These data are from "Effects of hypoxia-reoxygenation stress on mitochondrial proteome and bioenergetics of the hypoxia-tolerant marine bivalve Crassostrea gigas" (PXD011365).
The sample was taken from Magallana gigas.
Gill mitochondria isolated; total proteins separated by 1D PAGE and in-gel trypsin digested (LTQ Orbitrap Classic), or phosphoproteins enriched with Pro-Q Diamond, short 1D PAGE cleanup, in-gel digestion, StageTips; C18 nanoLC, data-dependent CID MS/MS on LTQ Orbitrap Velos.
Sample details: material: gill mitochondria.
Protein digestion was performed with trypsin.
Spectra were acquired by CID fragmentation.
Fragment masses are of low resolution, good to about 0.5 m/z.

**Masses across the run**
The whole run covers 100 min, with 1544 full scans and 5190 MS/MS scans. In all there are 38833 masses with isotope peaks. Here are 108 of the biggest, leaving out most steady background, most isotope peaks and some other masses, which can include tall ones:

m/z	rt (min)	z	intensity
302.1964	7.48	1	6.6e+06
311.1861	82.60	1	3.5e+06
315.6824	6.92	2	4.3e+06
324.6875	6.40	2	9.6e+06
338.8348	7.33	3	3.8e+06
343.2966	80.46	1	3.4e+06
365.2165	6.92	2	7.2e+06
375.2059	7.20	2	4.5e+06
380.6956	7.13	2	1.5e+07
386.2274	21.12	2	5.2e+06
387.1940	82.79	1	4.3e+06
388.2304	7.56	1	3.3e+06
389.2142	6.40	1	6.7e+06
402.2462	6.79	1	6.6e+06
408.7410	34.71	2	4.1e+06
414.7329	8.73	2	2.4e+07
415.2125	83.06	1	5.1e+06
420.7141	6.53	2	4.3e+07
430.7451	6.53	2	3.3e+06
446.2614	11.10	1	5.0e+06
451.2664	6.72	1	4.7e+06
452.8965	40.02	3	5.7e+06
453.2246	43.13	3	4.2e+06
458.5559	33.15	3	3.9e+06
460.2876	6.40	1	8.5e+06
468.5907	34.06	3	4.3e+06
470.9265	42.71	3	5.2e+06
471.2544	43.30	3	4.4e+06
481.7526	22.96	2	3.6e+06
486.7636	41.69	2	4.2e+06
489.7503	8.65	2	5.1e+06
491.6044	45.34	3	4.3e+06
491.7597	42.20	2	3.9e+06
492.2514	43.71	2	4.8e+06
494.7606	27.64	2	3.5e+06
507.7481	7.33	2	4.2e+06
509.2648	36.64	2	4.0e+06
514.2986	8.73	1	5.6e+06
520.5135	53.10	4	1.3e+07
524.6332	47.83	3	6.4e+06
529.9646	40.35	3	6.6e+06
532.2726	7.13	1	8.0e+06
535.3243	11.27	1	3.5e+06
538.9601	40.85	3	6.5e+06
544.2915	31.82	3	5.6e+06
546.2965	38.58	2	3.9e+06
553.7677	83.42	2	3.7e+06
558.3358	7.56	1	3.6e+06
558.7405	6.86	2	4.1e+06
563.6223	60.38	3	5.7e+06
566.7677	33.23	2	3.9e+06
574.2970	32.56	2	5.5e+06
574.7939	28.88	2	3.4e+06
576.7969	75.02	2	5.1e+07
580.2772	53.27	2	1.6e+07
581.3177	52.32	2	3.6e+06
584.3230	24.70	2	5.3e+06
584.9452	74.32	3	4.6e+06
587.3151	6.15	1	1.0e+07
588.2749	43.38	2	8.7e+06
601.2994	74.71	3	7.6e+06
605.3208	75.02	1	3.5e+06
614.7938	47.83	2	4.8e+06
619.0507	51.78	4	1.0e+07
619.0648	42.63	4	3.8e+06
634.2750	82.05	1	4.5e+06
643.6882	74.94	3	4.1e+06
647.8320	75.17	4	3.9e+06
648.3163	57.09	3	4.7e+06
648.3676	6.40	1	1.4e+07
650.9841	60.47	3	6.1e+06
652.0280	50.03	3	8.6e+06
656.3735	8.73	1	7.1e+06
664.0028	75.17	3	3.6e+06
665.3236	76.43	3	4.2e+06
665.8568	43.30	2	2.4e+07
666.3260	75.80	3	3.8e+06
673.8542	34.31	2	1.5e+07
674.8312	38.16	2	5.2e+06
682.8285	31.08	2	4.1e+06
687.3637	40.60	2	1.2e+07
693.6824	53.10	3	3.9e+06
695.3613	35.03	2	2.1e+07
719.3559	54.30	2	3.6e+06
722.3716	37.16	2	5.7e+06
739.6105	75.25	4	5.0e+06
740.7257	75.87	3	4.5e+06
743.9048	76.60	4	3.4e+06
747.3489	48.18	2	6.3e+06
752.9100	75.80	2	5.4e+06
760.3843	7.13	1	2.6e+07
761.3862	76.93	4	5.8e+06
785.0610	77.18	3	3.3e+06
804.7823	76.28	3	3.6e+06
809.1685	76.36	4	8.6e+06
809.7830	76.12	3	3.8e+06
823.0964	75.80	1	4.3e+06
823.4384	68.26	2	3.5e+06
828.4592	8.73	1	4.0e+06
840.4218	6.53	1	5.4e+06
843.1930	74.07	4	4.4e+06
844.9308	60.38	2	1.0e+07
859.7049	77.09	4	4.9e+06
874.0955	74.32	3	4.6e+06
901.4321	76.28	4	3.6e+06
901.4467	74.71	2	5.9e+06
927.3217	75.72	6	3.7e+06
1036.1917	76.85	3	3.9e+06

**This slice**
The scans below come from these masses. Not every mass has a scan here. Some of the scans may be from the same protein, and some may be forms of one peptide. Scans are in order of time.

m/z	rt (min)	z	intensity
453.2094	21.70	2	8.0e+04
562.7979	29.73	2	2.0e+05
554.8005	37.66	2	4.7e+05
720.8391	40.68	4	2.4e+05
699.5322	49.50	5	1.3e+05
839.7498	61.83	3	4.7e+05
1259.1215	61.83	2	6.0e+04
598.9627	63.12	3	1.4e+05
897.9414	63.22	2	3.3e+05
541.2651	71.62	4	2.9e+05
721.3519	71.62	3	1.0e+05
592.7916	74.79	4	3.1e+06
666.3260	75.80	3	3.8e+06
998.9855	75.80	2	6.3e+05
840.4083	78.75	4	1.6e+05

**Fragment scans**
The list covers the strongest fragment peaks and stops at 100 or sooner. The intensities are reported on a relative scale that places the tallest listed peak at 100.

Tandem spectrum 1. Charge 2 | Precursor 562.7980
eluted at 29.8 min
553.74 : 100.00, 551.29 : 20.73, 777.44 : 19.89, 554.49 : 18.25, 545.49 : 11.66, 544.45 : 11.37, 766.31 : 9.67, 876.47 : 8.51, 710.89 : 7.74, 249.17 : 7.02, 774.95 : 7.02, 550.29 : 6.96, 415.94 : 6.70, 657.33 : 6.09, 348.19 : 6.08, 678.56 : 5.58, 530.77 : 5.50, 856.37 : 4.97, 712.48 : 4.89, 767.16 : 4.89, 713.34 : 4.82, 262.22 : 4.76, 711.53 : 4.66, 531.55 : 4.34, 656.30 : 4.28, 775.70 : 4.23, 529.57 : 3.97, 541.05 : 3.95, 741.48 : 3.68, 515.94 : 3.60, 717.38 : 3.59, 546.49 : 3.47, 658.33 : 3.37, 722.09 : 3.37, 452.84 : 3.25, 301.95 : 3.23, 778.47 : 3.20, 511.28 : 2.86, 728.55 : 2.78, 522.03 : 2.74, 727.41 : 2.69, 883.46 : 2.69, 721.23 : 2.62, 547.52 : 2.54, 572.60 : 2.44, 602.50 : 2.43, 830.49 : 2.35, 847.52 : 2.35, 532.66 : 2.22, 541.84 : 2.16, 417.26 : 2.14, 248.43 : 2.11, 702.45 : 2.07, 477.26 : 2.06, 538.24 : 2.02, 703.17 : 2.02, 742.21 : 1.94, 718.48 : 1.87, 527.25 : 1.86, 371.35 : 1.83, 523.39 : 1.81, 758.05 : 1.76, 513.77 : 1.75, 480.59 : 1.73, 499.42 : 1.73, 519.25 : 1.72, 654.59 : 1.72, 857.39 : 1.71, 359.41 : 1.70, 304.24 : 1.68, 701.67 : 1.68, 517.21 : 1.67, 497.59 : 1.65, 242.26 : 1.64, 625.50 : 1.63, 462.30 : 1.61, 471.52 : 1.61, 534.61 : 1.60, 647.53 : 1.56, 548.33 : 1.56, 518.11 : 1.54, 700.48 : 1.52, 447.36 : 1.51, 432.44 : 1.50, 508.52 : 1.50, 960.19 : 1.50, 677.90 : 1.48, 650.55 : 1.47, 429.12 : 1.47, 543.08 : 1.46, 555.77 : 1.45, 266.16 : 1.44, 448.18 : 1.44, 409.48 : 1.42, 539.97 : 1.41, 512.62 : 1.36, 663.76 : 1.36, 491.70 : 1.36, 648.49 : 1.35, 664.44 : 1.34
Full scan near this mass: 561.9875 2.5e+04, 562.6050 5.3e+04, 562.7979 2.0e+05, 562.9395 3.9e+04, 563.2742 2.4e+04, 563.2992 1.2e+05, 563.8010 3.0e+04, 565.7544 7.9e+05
Fragment ions: 249.17 (b_2), 348.19 (b_3), 545.49 (y_5-H2O), 546.49 (y_5-H2O isotope), 553.74 (precursor-H2O(2+)), 777.44 (y_7), 778.47 (y_7 isotope), 876.47 (y_8)
Interpretation: M[Oxidation]TVVDTTITK
Reliability: high
Not ruled out: none
From: G patch domain-containing protein 1 (A0A8W8JXI4, Magallana gigas)

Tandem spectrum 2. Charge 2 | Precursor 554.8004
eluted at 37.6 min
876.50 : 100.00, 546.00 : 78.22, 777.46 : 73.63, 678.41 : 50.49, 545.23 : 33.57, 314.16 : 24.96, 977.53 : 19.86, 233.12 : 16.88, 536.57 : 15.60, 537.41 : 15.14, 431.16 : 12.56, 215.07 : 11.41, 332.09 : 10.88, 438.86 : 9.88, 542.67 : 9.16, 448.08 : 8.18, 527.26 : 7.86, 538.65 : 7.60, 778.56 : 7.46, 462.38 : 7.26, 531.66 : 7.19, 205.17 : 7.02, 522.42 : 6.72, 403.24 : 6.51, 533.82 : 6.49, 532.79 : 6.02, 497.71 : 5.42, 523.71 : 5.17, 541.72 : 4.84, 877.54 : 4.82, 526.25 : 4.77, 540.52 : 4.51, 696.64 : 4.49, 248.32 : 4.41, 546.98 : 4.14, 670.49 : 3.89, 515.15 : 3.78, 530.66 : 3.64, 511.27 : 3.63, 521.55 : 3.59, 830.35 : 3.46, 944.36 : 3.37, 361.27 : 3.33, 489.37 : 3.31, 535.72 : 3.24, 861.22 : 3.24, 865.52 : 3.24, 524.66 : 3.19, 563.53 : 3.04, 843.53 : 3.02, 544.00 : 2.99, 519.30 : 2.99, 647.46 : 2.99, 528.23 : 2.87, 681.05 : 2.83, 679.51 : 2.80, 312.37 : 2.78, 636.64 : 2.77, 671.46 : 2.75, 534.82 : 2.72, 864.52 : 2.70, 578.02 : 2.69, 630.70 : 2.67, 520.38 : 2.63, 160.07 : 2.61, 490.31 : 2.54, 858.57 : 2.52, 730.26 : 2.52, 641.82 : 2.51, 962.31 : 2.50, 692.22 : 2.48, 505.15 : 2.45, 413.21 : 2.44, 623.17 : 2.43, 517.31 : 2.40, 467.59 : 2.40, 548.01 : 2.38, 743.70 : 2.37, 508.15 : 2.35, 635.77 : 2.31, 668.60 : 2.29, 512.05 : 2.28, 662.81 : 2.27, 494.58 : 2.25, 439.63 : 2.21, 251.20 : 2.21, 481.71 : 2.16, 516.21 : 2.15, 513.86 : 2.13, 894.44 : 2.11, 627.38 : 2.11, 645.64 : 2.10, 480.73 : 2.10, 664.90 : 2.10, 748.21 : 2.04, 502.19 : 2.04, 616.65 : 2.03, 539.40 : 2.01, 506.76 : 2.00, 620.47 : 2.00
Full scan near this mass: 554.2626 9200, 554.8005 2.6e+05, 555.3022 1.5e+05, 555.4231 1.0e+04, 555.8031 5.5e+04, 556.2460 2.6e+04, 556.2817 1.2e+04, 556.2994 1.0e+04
Against scan 1, this peptide measures about 16.00 Da lighter. Shared peaks include scan 1's y_7 and y_8. Shifted by that mass: scan 1's b_2 to 233.12, b_3 to 332.09.
Fragment ions: 205.17 (a_2), 215.07 (b_2-H2O), 233.12 (b_2), 314.16 (b_3-H2O), 332.09 (b_3), 361.27 (y_3), 403.24 (a_4), 413.21 (b_4-H2O), 431.16 (b_4), 438.86 (y_8(2+)), 462.38 (y_4), 546.00 (precursor-H2O(2+)), 678.41 (y_6), 679.51 (y_6 isotope), 777.46 (y_7), 778.56 (y_7 isotope), 876.50 (y_8), 877.54 (y_8 isotope), 977.53 (y_9)
Interpretation: MTVVDTTITK
Reliability: very high
Not ruled out: none
From: G patch domain-containing protein 1 (A0A8W8JXI4, Magallana gigas)

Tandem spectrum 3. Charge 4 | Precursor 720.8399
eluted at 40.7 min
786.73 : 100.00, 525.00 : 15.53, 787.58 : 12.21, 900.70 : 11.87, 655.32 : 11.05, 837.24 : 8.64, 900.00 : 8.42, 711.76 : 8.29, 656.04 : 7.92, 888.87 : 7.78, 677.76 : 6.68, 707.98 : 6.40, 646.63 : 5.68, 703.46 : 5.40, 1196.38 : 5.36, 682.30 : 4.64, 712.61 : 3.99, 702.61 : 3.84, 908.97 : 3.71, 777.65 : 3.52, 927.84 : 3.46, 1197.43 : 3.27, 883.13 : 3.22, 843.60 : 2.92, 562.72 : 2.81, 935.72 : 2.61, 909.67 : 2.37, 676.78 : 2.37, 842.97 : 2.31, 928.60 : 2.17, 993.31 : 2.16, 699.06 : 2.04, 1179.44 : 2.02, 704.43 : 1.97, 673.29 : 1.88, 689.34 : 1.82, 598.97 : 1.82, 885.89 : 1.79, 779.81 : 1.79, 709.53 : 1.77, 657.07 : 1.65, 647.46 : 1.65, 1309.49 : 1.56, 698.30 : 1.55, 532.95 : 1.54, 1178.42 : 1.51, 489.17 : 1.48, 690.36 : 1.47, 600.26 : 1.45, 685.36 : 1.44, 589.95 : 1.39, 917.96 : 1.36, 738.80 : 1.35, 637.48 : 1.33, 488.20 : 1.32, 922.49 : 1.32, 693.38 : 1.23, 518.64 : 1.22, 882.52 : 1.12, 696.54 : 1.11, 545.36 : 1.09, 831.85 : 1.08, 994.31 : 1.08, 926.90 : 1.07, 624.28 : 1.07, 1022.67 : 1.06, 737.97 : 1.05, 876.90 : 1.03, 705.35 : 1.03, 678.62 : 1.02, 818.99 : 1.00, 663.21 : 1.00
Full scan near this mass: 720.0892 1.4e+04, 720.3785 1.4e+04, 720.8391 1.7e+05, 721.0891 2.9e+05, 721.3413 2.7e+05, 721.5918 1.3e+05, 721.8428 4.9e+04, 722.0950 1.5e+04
Fragment ions: 525.00 (y_14(3+)), 655.32 (b_13(2+)), 786.73 (y_14(2+)), 837.24 (b_8), 842.97 (y_15(2+)), 900.00 (y_16(2+)), 927.84 (y_26(3+)), 935.72 (y_17(2+)), 993.31 (b_10-H2O), 994.31 (b_10-H2O isotope), 1179.44 (b_12-NH3), 1196.38 (b_12), 1197.43 (b_12 isotope)
Interpretation: VGSEGDYESSANLPGQDHTYQGLKEAK
Reliability: very high
Not ruled out: none
From: G patch domain-containing protein 1 (A0A8W8JXI4, Magallana gigas)

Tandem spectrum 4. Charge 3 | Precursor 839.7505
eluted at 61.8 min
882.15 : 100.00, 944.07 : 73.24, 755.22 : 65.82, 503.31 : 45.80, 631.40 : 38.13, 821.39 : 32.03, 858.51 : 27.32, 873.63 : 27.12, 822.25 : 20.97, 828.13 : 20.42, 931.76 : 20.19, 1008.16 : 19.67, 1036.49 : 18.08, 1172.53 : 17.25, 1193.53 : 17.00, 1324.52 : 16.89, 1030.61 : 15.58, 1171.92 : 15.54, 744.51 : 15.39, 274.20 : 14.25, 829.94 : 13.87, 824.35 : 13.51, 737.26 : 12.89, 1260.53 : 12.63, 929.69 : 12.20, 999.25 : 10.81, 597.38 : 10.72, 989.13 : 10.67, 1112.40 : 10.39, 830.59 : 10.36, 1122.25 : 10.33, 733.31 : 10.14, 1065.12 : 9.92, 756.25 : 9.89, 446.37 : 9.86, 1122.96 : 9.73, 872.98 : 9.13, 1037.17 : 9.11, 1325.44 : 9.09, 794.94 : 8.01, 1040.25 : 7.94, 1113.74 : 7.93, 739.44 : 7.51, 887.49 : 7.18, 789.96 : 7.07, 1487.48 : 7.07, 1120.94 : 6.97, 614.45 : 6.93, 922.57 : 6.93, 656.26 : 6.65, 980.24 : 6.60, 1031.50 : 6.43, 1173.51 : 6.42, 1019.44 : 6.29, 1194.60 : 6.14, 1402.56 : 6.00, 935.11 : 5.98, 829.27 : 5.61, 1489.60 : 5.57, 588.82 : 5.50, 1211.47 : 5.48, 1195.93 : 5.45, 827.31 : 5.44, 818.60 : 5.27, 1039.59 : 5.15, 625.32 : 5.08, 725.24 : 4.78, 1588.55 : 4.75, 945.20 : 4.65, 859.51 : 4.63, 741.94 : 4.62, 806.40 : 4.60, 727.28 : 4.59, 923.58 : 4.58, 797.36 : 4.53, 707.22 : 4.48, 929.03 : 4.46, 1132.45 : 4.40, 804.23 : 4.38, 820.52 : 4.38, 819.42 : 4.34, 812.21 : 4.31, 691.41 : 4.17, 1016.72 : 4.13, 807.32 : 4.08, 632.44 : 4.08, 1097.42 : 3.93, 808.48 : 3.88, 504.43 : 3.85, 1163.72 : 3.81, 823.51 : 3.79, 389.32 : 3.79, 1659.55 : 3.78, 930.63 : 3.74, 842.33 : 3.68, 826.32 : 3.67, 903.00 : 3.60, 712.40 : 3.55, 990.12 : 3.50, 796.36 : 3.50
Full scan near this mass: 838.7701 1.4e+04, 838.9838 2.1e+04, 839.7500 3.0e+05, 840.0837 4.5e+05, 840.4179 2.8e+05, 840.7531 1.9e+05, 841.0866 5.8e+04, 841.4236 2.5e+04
Fragment ions: 274.20 (y_2), 389.32 (y_3), 446.37 (y_4), 503.31 (y_5), 504.43 (y_5 isotope), 597.38 (y_11(2+) or b_12-H2O(2+)), 631.40 (y_6), 632.44 (y_6 isotope), 656.26 (b_5), 737.26 (b_6-H2O), 739.44 (y_15(2+)), 744.51 (y_7 or b_14(2+)), 755.22 (b_6), 756.25 (b_6 isotope), 789.96 (y_16(2+)), 794.94 (b_15(2+)), 821.39 (b_16-H2O(2+)), 824.35 (b_7-H2O), 830.59 (b_16(2+)), 842.33 (b_7), 858.51 (y_8), 859.51 (y_8 isotope), 872.98 (y_18-H2O(2+)), 882.15 (y_18(2+)), 887.49 (b_17(2+)), 929.69 (y_9), 930.63 (y_9 isotope), 931.76 (y_19(2+)), 944.07 (b_18(2+)), 989.13 (y_20(2+)), 999.25 (b_19-H2O(2+)), 1008.16 (b_19(2+)), 1030.61 (y_10), 1031.50 (y_10 isotope), 1036.49 (b_20(2+)), 1039.59 (y_21(2+)), 1065.12 (b_21(2+)), 1122.96 (b_22(2+)), 1172.53 (b_23(2+)), 1211.47 (b_12), 1324.52 (b_13), 1325.44 (b_13 isotope)
Interpretation: LYYTDVSPTGGGIYTANLQGGDVR
Reliability: very high
Not ruled out: none
From: G patch domain-containing protein 1 (A0A8W8JXI4, Magallana gigas)

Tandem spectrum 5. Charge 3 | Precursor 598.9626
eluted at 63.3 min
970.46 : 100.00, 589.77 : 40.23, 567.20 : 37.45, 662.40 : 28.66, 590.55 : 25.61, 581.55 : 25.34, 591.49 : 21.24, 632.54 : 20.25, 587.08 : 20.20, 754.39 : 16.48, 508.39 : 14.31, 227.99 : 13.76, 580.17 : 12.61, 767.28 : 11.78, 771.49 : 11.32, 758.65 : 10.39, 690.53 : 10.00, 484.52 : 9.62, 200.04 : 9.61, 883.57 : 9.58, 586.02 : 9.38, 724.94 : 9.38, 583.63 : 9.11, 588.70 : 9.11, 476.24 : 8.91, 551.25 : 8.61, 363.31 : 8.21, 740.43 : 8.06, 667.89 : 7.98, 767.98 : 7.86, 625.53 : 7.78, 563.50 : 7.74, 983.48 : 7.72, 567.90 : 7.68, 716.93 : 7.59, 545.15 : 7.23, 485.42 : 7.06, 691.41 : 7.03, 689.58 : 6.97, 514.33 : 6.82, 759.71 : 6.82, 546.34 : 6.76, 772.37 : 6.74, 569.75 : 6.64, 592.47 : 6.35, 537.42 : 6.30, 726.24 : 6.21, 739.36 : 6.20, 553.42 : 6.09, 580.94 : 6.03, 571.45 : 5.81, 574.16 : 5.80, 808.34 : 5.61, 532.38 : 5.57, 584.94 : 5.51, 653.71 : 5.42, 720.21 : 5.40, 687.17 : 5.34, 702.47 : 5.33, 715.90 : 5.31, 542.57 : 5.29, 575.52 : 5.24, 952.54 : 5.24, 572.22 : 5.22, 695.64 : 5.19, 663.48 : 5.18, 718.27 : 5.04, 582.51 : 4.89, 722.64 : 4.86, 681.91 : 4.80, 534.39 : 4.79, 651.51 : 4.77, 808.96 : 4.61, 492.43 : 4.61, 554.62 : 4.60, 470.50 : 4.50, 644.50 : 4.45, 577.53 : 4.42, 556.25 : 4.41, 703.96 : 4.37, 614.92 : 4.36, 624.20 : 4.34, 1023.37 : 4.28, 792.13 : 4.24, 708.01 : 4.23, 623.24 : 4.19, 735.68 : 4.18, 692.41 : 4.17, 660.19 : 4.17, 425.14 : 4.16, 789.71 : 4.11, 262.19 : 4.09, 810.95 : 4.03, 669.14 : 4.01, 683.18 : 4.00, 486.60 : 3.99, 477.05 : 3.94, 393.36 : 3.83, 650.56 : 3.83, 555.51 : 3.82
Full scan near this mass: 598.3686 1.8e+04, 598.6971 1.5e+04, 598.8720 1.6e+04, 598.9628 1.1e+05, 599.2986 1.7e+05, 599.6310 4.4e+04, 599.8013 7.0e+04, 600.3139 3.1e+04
Fragment ions: 262.19 (y_2), 363.31 (y_3), 476.24 (y_4), 532.38 (b_5), 567.20 (b_11(2+)), 632.54 (y_12(2+)), 662.40 (y_6), 663.48 (y_6 isotope), 767.28 (b_15(2+))
Interpretation: MEGTLPYGGNLADLTSR
Reliability: high
Not ruled out: none
From: G patch domain-containing protein 1 (A0A8W8JXI4, Magallana gigas)

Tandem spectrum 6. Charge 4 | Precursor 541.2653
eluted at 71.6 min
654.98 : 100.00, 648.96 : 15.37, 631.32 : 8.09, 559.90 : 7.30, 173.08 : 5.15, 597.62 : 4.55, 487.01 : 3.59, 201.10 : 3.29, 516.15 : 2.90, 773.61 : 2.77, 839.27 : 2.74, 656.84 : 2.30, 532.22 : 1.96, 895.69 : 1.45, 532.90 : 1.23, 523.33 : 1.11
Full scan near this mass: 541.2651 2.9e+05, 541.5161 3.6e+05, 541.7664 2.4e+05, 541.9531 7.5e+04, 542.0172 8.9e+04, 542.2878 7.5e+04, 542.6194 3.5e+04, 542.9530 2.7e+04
Fragment ions: 173.08 (a_2), 201.10 (b_2), 487.01 (y_12(3+)), 516.15 (y_13(3+)), 559.90 (y_14(3+)), 631.32 (y_16(3+)), 648.96 (y_17-H2O(3+)), 654.98 (y_17(3+)), 839.27 (y_14(2+))
Interpretation: SIATLMSDEVFHDVAYHAR
Reliability: high
Not ruled out: none
From: Anion exchange protein (A0A8W8KXZ1, Magallana gigas)

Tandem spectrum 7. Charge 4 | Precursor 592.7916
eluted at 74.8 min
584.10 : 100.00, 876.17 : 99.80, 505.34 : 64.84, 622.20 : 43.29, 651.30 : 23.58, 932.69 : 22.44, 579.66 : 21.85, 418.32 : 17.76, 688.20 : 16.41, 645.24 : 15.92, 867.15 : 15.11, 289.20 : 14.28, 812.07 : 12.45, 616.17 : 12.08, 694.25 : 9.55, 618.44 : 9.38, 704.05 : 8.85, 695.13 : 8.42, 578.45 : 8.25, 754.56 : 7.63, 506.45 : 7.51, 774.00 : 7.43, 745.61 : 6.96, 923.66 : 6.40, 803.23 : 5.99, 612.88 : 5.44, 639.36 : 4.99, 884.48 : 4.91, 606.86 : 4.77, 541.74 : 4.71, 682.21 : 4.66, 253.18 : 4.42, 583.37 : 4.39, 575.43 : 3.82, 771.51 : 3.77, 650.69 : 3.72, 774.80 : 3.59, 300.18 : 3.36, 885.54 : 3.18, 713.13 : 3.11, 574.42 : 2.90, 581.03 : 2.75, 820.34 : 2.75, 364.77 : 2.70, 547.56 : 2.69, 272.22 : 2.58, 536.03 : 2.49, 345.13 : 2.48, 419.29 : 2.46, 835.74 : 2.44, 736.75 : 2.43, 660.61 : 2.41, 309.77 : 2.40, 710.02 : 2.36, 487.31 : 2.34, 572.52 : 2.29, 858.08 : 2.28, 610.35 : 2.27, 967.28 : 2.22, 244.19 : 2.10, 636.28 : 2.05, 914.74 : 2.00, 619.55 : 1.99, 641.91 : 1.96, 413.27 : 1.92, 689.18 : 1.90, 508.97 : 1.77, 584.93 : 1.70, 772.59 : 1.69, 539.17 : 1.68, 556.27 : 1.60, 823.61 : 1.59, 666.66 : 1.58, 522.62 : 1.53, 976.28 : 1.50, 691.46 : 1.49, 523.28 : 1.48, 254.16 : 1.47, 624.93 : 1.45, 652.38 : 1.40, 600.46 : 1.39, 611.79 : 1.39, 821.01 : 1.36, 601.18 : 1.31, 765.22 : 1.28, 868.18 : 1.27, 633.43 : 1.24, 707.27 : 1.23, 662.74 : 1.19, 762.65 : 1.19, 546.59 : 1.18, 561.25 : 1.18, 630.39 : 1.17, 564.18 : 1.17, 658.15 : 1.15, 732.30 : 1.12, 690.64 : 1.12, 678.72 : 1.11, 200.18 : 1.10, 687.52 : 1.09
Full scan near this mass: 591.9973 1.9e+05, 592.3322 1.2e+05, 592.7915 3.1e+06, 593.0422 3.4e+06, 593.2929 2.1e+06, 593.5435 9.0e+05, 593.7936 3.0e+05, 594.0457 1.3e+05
Fragment ions: 244.19 (b_2), 272.22 (y_3-NH3), 289.20 (y_3), 418.32 (y_4), 419.29 (y_4 isotope), 487.31 (y_5-H2O), 505.34 (y_5), 506.45 (y_5 isotope), 618.44 (y_6), 619.55 (y_6 isotope), 622.20 (b_16(3+)), 651.30 (b_17(3+)), 694.25 (b_18(3+)), 704.05 (b_12(2+)), 754.56 (b_13(2+)), 812.07 (b_14(2+)), 867.15 (b_15-H2O(2+)), 876.17 (b_15(2+)), 932.69 (b_16(2+))
Interpretation: ENKNLADEIHELTDQLSEGGR
Reliability: very high
Not ruled out: none
From: Myosin heavy chain, striated muscle (CGI_10022093, K1RSS3, Magallana gigas)

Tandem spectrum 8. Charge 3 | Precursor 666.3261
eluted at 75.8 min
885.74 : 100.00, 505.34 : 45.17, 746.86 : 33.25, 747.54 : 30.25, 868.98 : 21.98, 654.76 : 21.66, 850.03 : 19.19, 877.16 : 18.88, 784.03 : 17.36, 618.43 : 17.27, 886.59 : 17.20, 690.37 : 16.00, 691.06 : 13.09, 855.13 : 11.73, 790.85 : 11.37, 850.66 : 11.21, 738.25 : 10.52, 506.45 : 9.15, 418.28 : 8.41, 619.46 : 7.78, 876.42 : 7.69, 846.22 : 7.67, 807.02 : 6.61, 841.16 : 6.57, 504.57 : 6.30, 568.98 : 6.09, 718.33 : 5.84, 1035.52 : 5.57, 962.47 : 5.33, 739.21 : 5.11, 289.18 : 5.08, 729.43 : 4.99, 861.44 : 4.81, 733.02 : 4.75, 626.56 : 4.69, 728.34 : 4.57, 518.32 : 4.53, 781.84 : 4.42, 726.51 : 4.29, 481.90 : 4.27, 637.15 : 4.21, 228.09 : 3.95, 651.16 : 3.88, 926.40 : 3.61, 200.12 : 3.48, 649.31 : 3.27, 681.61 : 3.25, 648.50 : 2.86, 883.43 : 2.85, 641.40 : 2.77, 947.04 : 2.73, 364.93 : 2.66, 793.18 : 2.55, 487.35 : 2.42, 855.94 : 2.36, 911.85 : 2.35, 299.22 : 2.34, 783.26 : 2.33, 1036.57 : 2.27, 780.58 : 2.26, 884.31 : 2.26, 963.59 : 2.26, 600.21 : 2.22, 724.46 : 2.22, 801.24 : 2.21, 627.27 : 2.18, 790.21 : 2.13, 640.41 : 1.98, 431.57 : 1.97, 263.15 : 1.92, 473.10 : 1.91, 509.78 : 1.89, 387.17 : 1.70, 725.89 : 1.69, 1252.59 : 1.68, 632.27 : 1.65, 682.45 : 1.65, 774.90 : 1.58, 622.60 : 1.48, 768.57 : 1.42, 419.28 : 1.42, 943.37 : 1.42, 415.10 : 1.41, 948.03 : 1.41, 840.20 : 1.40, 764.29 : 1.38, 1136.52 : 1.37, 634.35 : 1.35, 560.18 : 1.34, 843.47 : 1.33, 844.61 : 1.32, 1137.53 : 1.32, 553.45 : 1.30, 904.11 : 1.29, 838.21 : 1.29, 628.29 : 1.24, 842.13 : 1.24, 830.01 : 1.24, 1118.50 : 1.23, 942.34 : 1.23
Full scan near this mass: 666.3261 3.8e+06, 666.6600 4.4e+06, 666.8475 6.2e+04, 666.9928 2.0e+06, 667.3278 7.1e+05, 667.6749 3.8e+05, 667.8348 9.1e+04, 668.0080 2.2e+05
Compared with scan 7, this peptide measures about 371.18 Da lighter. Shared peaks include scan 7's y_3, y_4, y_5 and y_6. Moved by the same mass, divided by the ion's charge: scan 7's b_12(2+) to 518.32 (b_9(2+) here), b_13(2+) to 568.98 (b_10(2+) here), b_14(2+) to 626.56 (b_11(2+) here), b_15(2+) to 690.37 (b_12(2+) here), b_16(2+) to 746.86 (b_13(2+) here).
Fragment ions: 228.09 (b_2), 289.18 (y_3), 299.22 (b_3), 418.28 (y_4), 419.28 (y_4 isotope), 481.90 (y_9(2+)), 487.35 (y_5-H2O), 505.34 (y_5), 506.45 (y_5 isotope), 518.32 (b_9(2+)), 568.98 (b_10(2+)), 618.43 (y_6), 619.46 (y_6 isotope), 626.56 (b_11(2+)), 690.37 (b_12(2+)), 729.43 (y_7-NH3), 746.86 (b_13(2+)), 790.85 (b_14(2+)), 850.03 (y_15(2+)), 855.13 (b_15(2+)), 861.44 (y_8), 885.74 (y_16(2+)), 962.47 (y_9), 963.59 (y_9 isotope), 1035.52 (b_9), 1036.57 (b_9 isotope)
Interpretation: NLADEIHELTDQLSEGGR
Reliability: very high
Not ruled out: none
From: Myosin heavy chain, striated muscle (CGI_10022093, K1RSS3, Magallana gigas)

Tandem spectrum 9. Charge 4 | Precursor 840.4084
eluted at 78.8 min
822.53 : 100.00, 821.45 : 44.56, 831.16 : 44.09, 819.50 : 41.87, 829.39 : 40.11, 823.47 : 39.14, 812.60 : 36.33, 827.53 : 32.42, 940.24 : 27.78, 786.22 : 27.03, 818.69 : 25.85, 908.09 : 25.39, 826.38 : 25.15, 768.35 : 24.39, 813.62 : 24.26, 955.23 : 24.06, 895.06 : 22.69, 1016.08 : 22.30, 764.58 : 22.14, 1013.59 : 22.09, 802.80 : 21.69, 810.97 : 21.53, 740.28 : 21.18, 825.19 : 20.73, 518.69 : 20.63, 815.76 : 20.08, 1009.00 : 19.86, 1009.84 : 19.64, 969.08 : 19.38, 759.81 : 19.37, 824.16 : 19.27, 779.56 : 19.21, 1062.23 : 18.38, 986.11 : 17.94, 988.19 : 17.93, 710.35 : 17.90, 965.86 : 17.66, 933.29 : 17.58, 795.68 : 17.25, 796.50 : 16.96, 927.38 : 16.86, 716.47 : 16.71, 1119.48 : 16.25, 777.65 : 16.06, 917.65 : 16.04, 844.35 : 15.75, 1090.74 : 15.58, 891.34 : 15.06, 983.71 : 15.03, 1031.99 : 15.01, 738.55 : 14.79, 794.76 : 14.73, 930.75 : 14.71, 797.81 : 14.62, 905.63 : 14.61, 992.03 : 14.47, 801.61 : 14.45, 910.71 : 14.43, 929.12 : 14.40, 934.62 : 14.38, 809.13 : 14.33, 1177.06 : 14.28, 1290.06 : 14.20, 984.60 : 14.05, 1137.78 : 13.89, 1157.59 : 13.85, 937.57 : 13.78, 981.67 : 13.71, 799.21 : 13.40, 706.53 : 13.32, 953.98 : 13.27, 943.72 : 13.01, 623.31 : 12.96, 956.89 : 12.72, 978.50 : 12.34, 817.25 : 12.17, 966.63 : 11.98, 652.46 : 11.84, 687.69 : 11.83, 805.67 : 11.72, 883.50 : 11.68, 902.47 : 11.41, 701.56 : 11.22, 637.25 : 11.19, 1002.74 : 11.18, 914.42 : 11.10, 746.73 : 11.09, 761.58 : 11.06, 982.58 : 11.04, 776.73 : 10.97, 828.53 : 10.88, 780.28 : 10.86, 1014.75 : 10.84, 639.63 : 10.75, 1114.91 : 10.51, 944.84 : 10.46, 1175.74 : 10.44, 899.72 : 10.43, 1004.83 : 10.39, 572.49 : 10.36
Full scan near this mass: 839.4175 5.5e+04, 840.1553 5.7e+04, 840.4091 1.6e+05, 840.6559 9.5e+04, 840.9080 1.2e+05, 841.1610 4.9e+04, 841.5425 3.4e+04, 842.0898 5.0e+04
Fragment ions: -
Interpretation: no reliable match

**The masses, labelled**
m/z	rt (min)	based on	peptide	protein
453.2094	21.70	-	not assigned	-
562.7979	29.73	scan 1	M[Oxidation]TVVDTTITK	G patch domain-containing protein 1 (A0A8W8JXI4)
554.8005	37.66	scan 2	MTVVDTTITK	G patch domain-containing protein 1 (A0A8W8JXI4)
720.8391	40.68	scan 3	VGSEGDYESSANLPGQDHTYQGLKEAK	G patch domain-containing protein 1 (A0A8W8JXI4)
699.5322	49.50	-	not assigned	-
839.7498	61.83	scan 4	LYYTDVSPTGGGIYTANLQGGDVR	G patch domain-containing protein 1 (A0A8W8JXI4)
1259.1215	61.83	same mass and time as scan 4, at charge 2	LYYTDVSPTGGGIYTANLQGGDVR	G patch domain-containing protein 1 (A0A8W8JXI4)
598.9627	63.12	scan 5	MEGTLPYGGNLADLTSR	G patch domain-containing protein 1 (A0A8W8JXI4)
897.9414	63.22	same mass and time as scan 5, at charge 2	MEGTLPYGGNLADLTSR	G patch domain-containing protein 1 (A0A8W8JXI4)
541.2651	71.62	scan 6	SIATLMSDEVFHDVAYHAR	Anion exchange protein (A0A8W8KXZ1)
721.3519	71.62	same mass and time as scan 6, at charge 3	SIATLMSDEVFHDVAYHAR	Anion exchange protein (A0A8W8KXZ1)
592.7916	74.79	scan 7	ENKNLADEIHELTDQLSEGGR	Myosin heavy chain, striated muscle (K1RSS3)
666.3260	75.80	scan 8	NLADEIHELTDQLSEGGR	Myosin heavy chain, striated muscle (K1RSS3)
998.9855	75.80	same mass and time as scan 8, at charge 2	NLADEIHELTDQLSEGGR	Myosin heavy chain, striated muscle (K1RSS3)
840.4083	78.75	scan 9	not assigned	-

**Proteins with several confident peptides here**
- Scans 1, 2, 3, 4 and 5: 4 peptides of G patch domain-containing protein 1 (A0A8W8JXI4, Magallana gigas). These scans cover residues 1124-1147, 1655-1664, 2389-2405 and 2609-2635 of its 2665 residues.
- Scans 7 and 8: 2 peptides of Myosin heavy chain, striated muscle (CGI_10022093, K1RSS3, Magallana gigas). These scans cover residues 1558-1578 of its 2002 residues.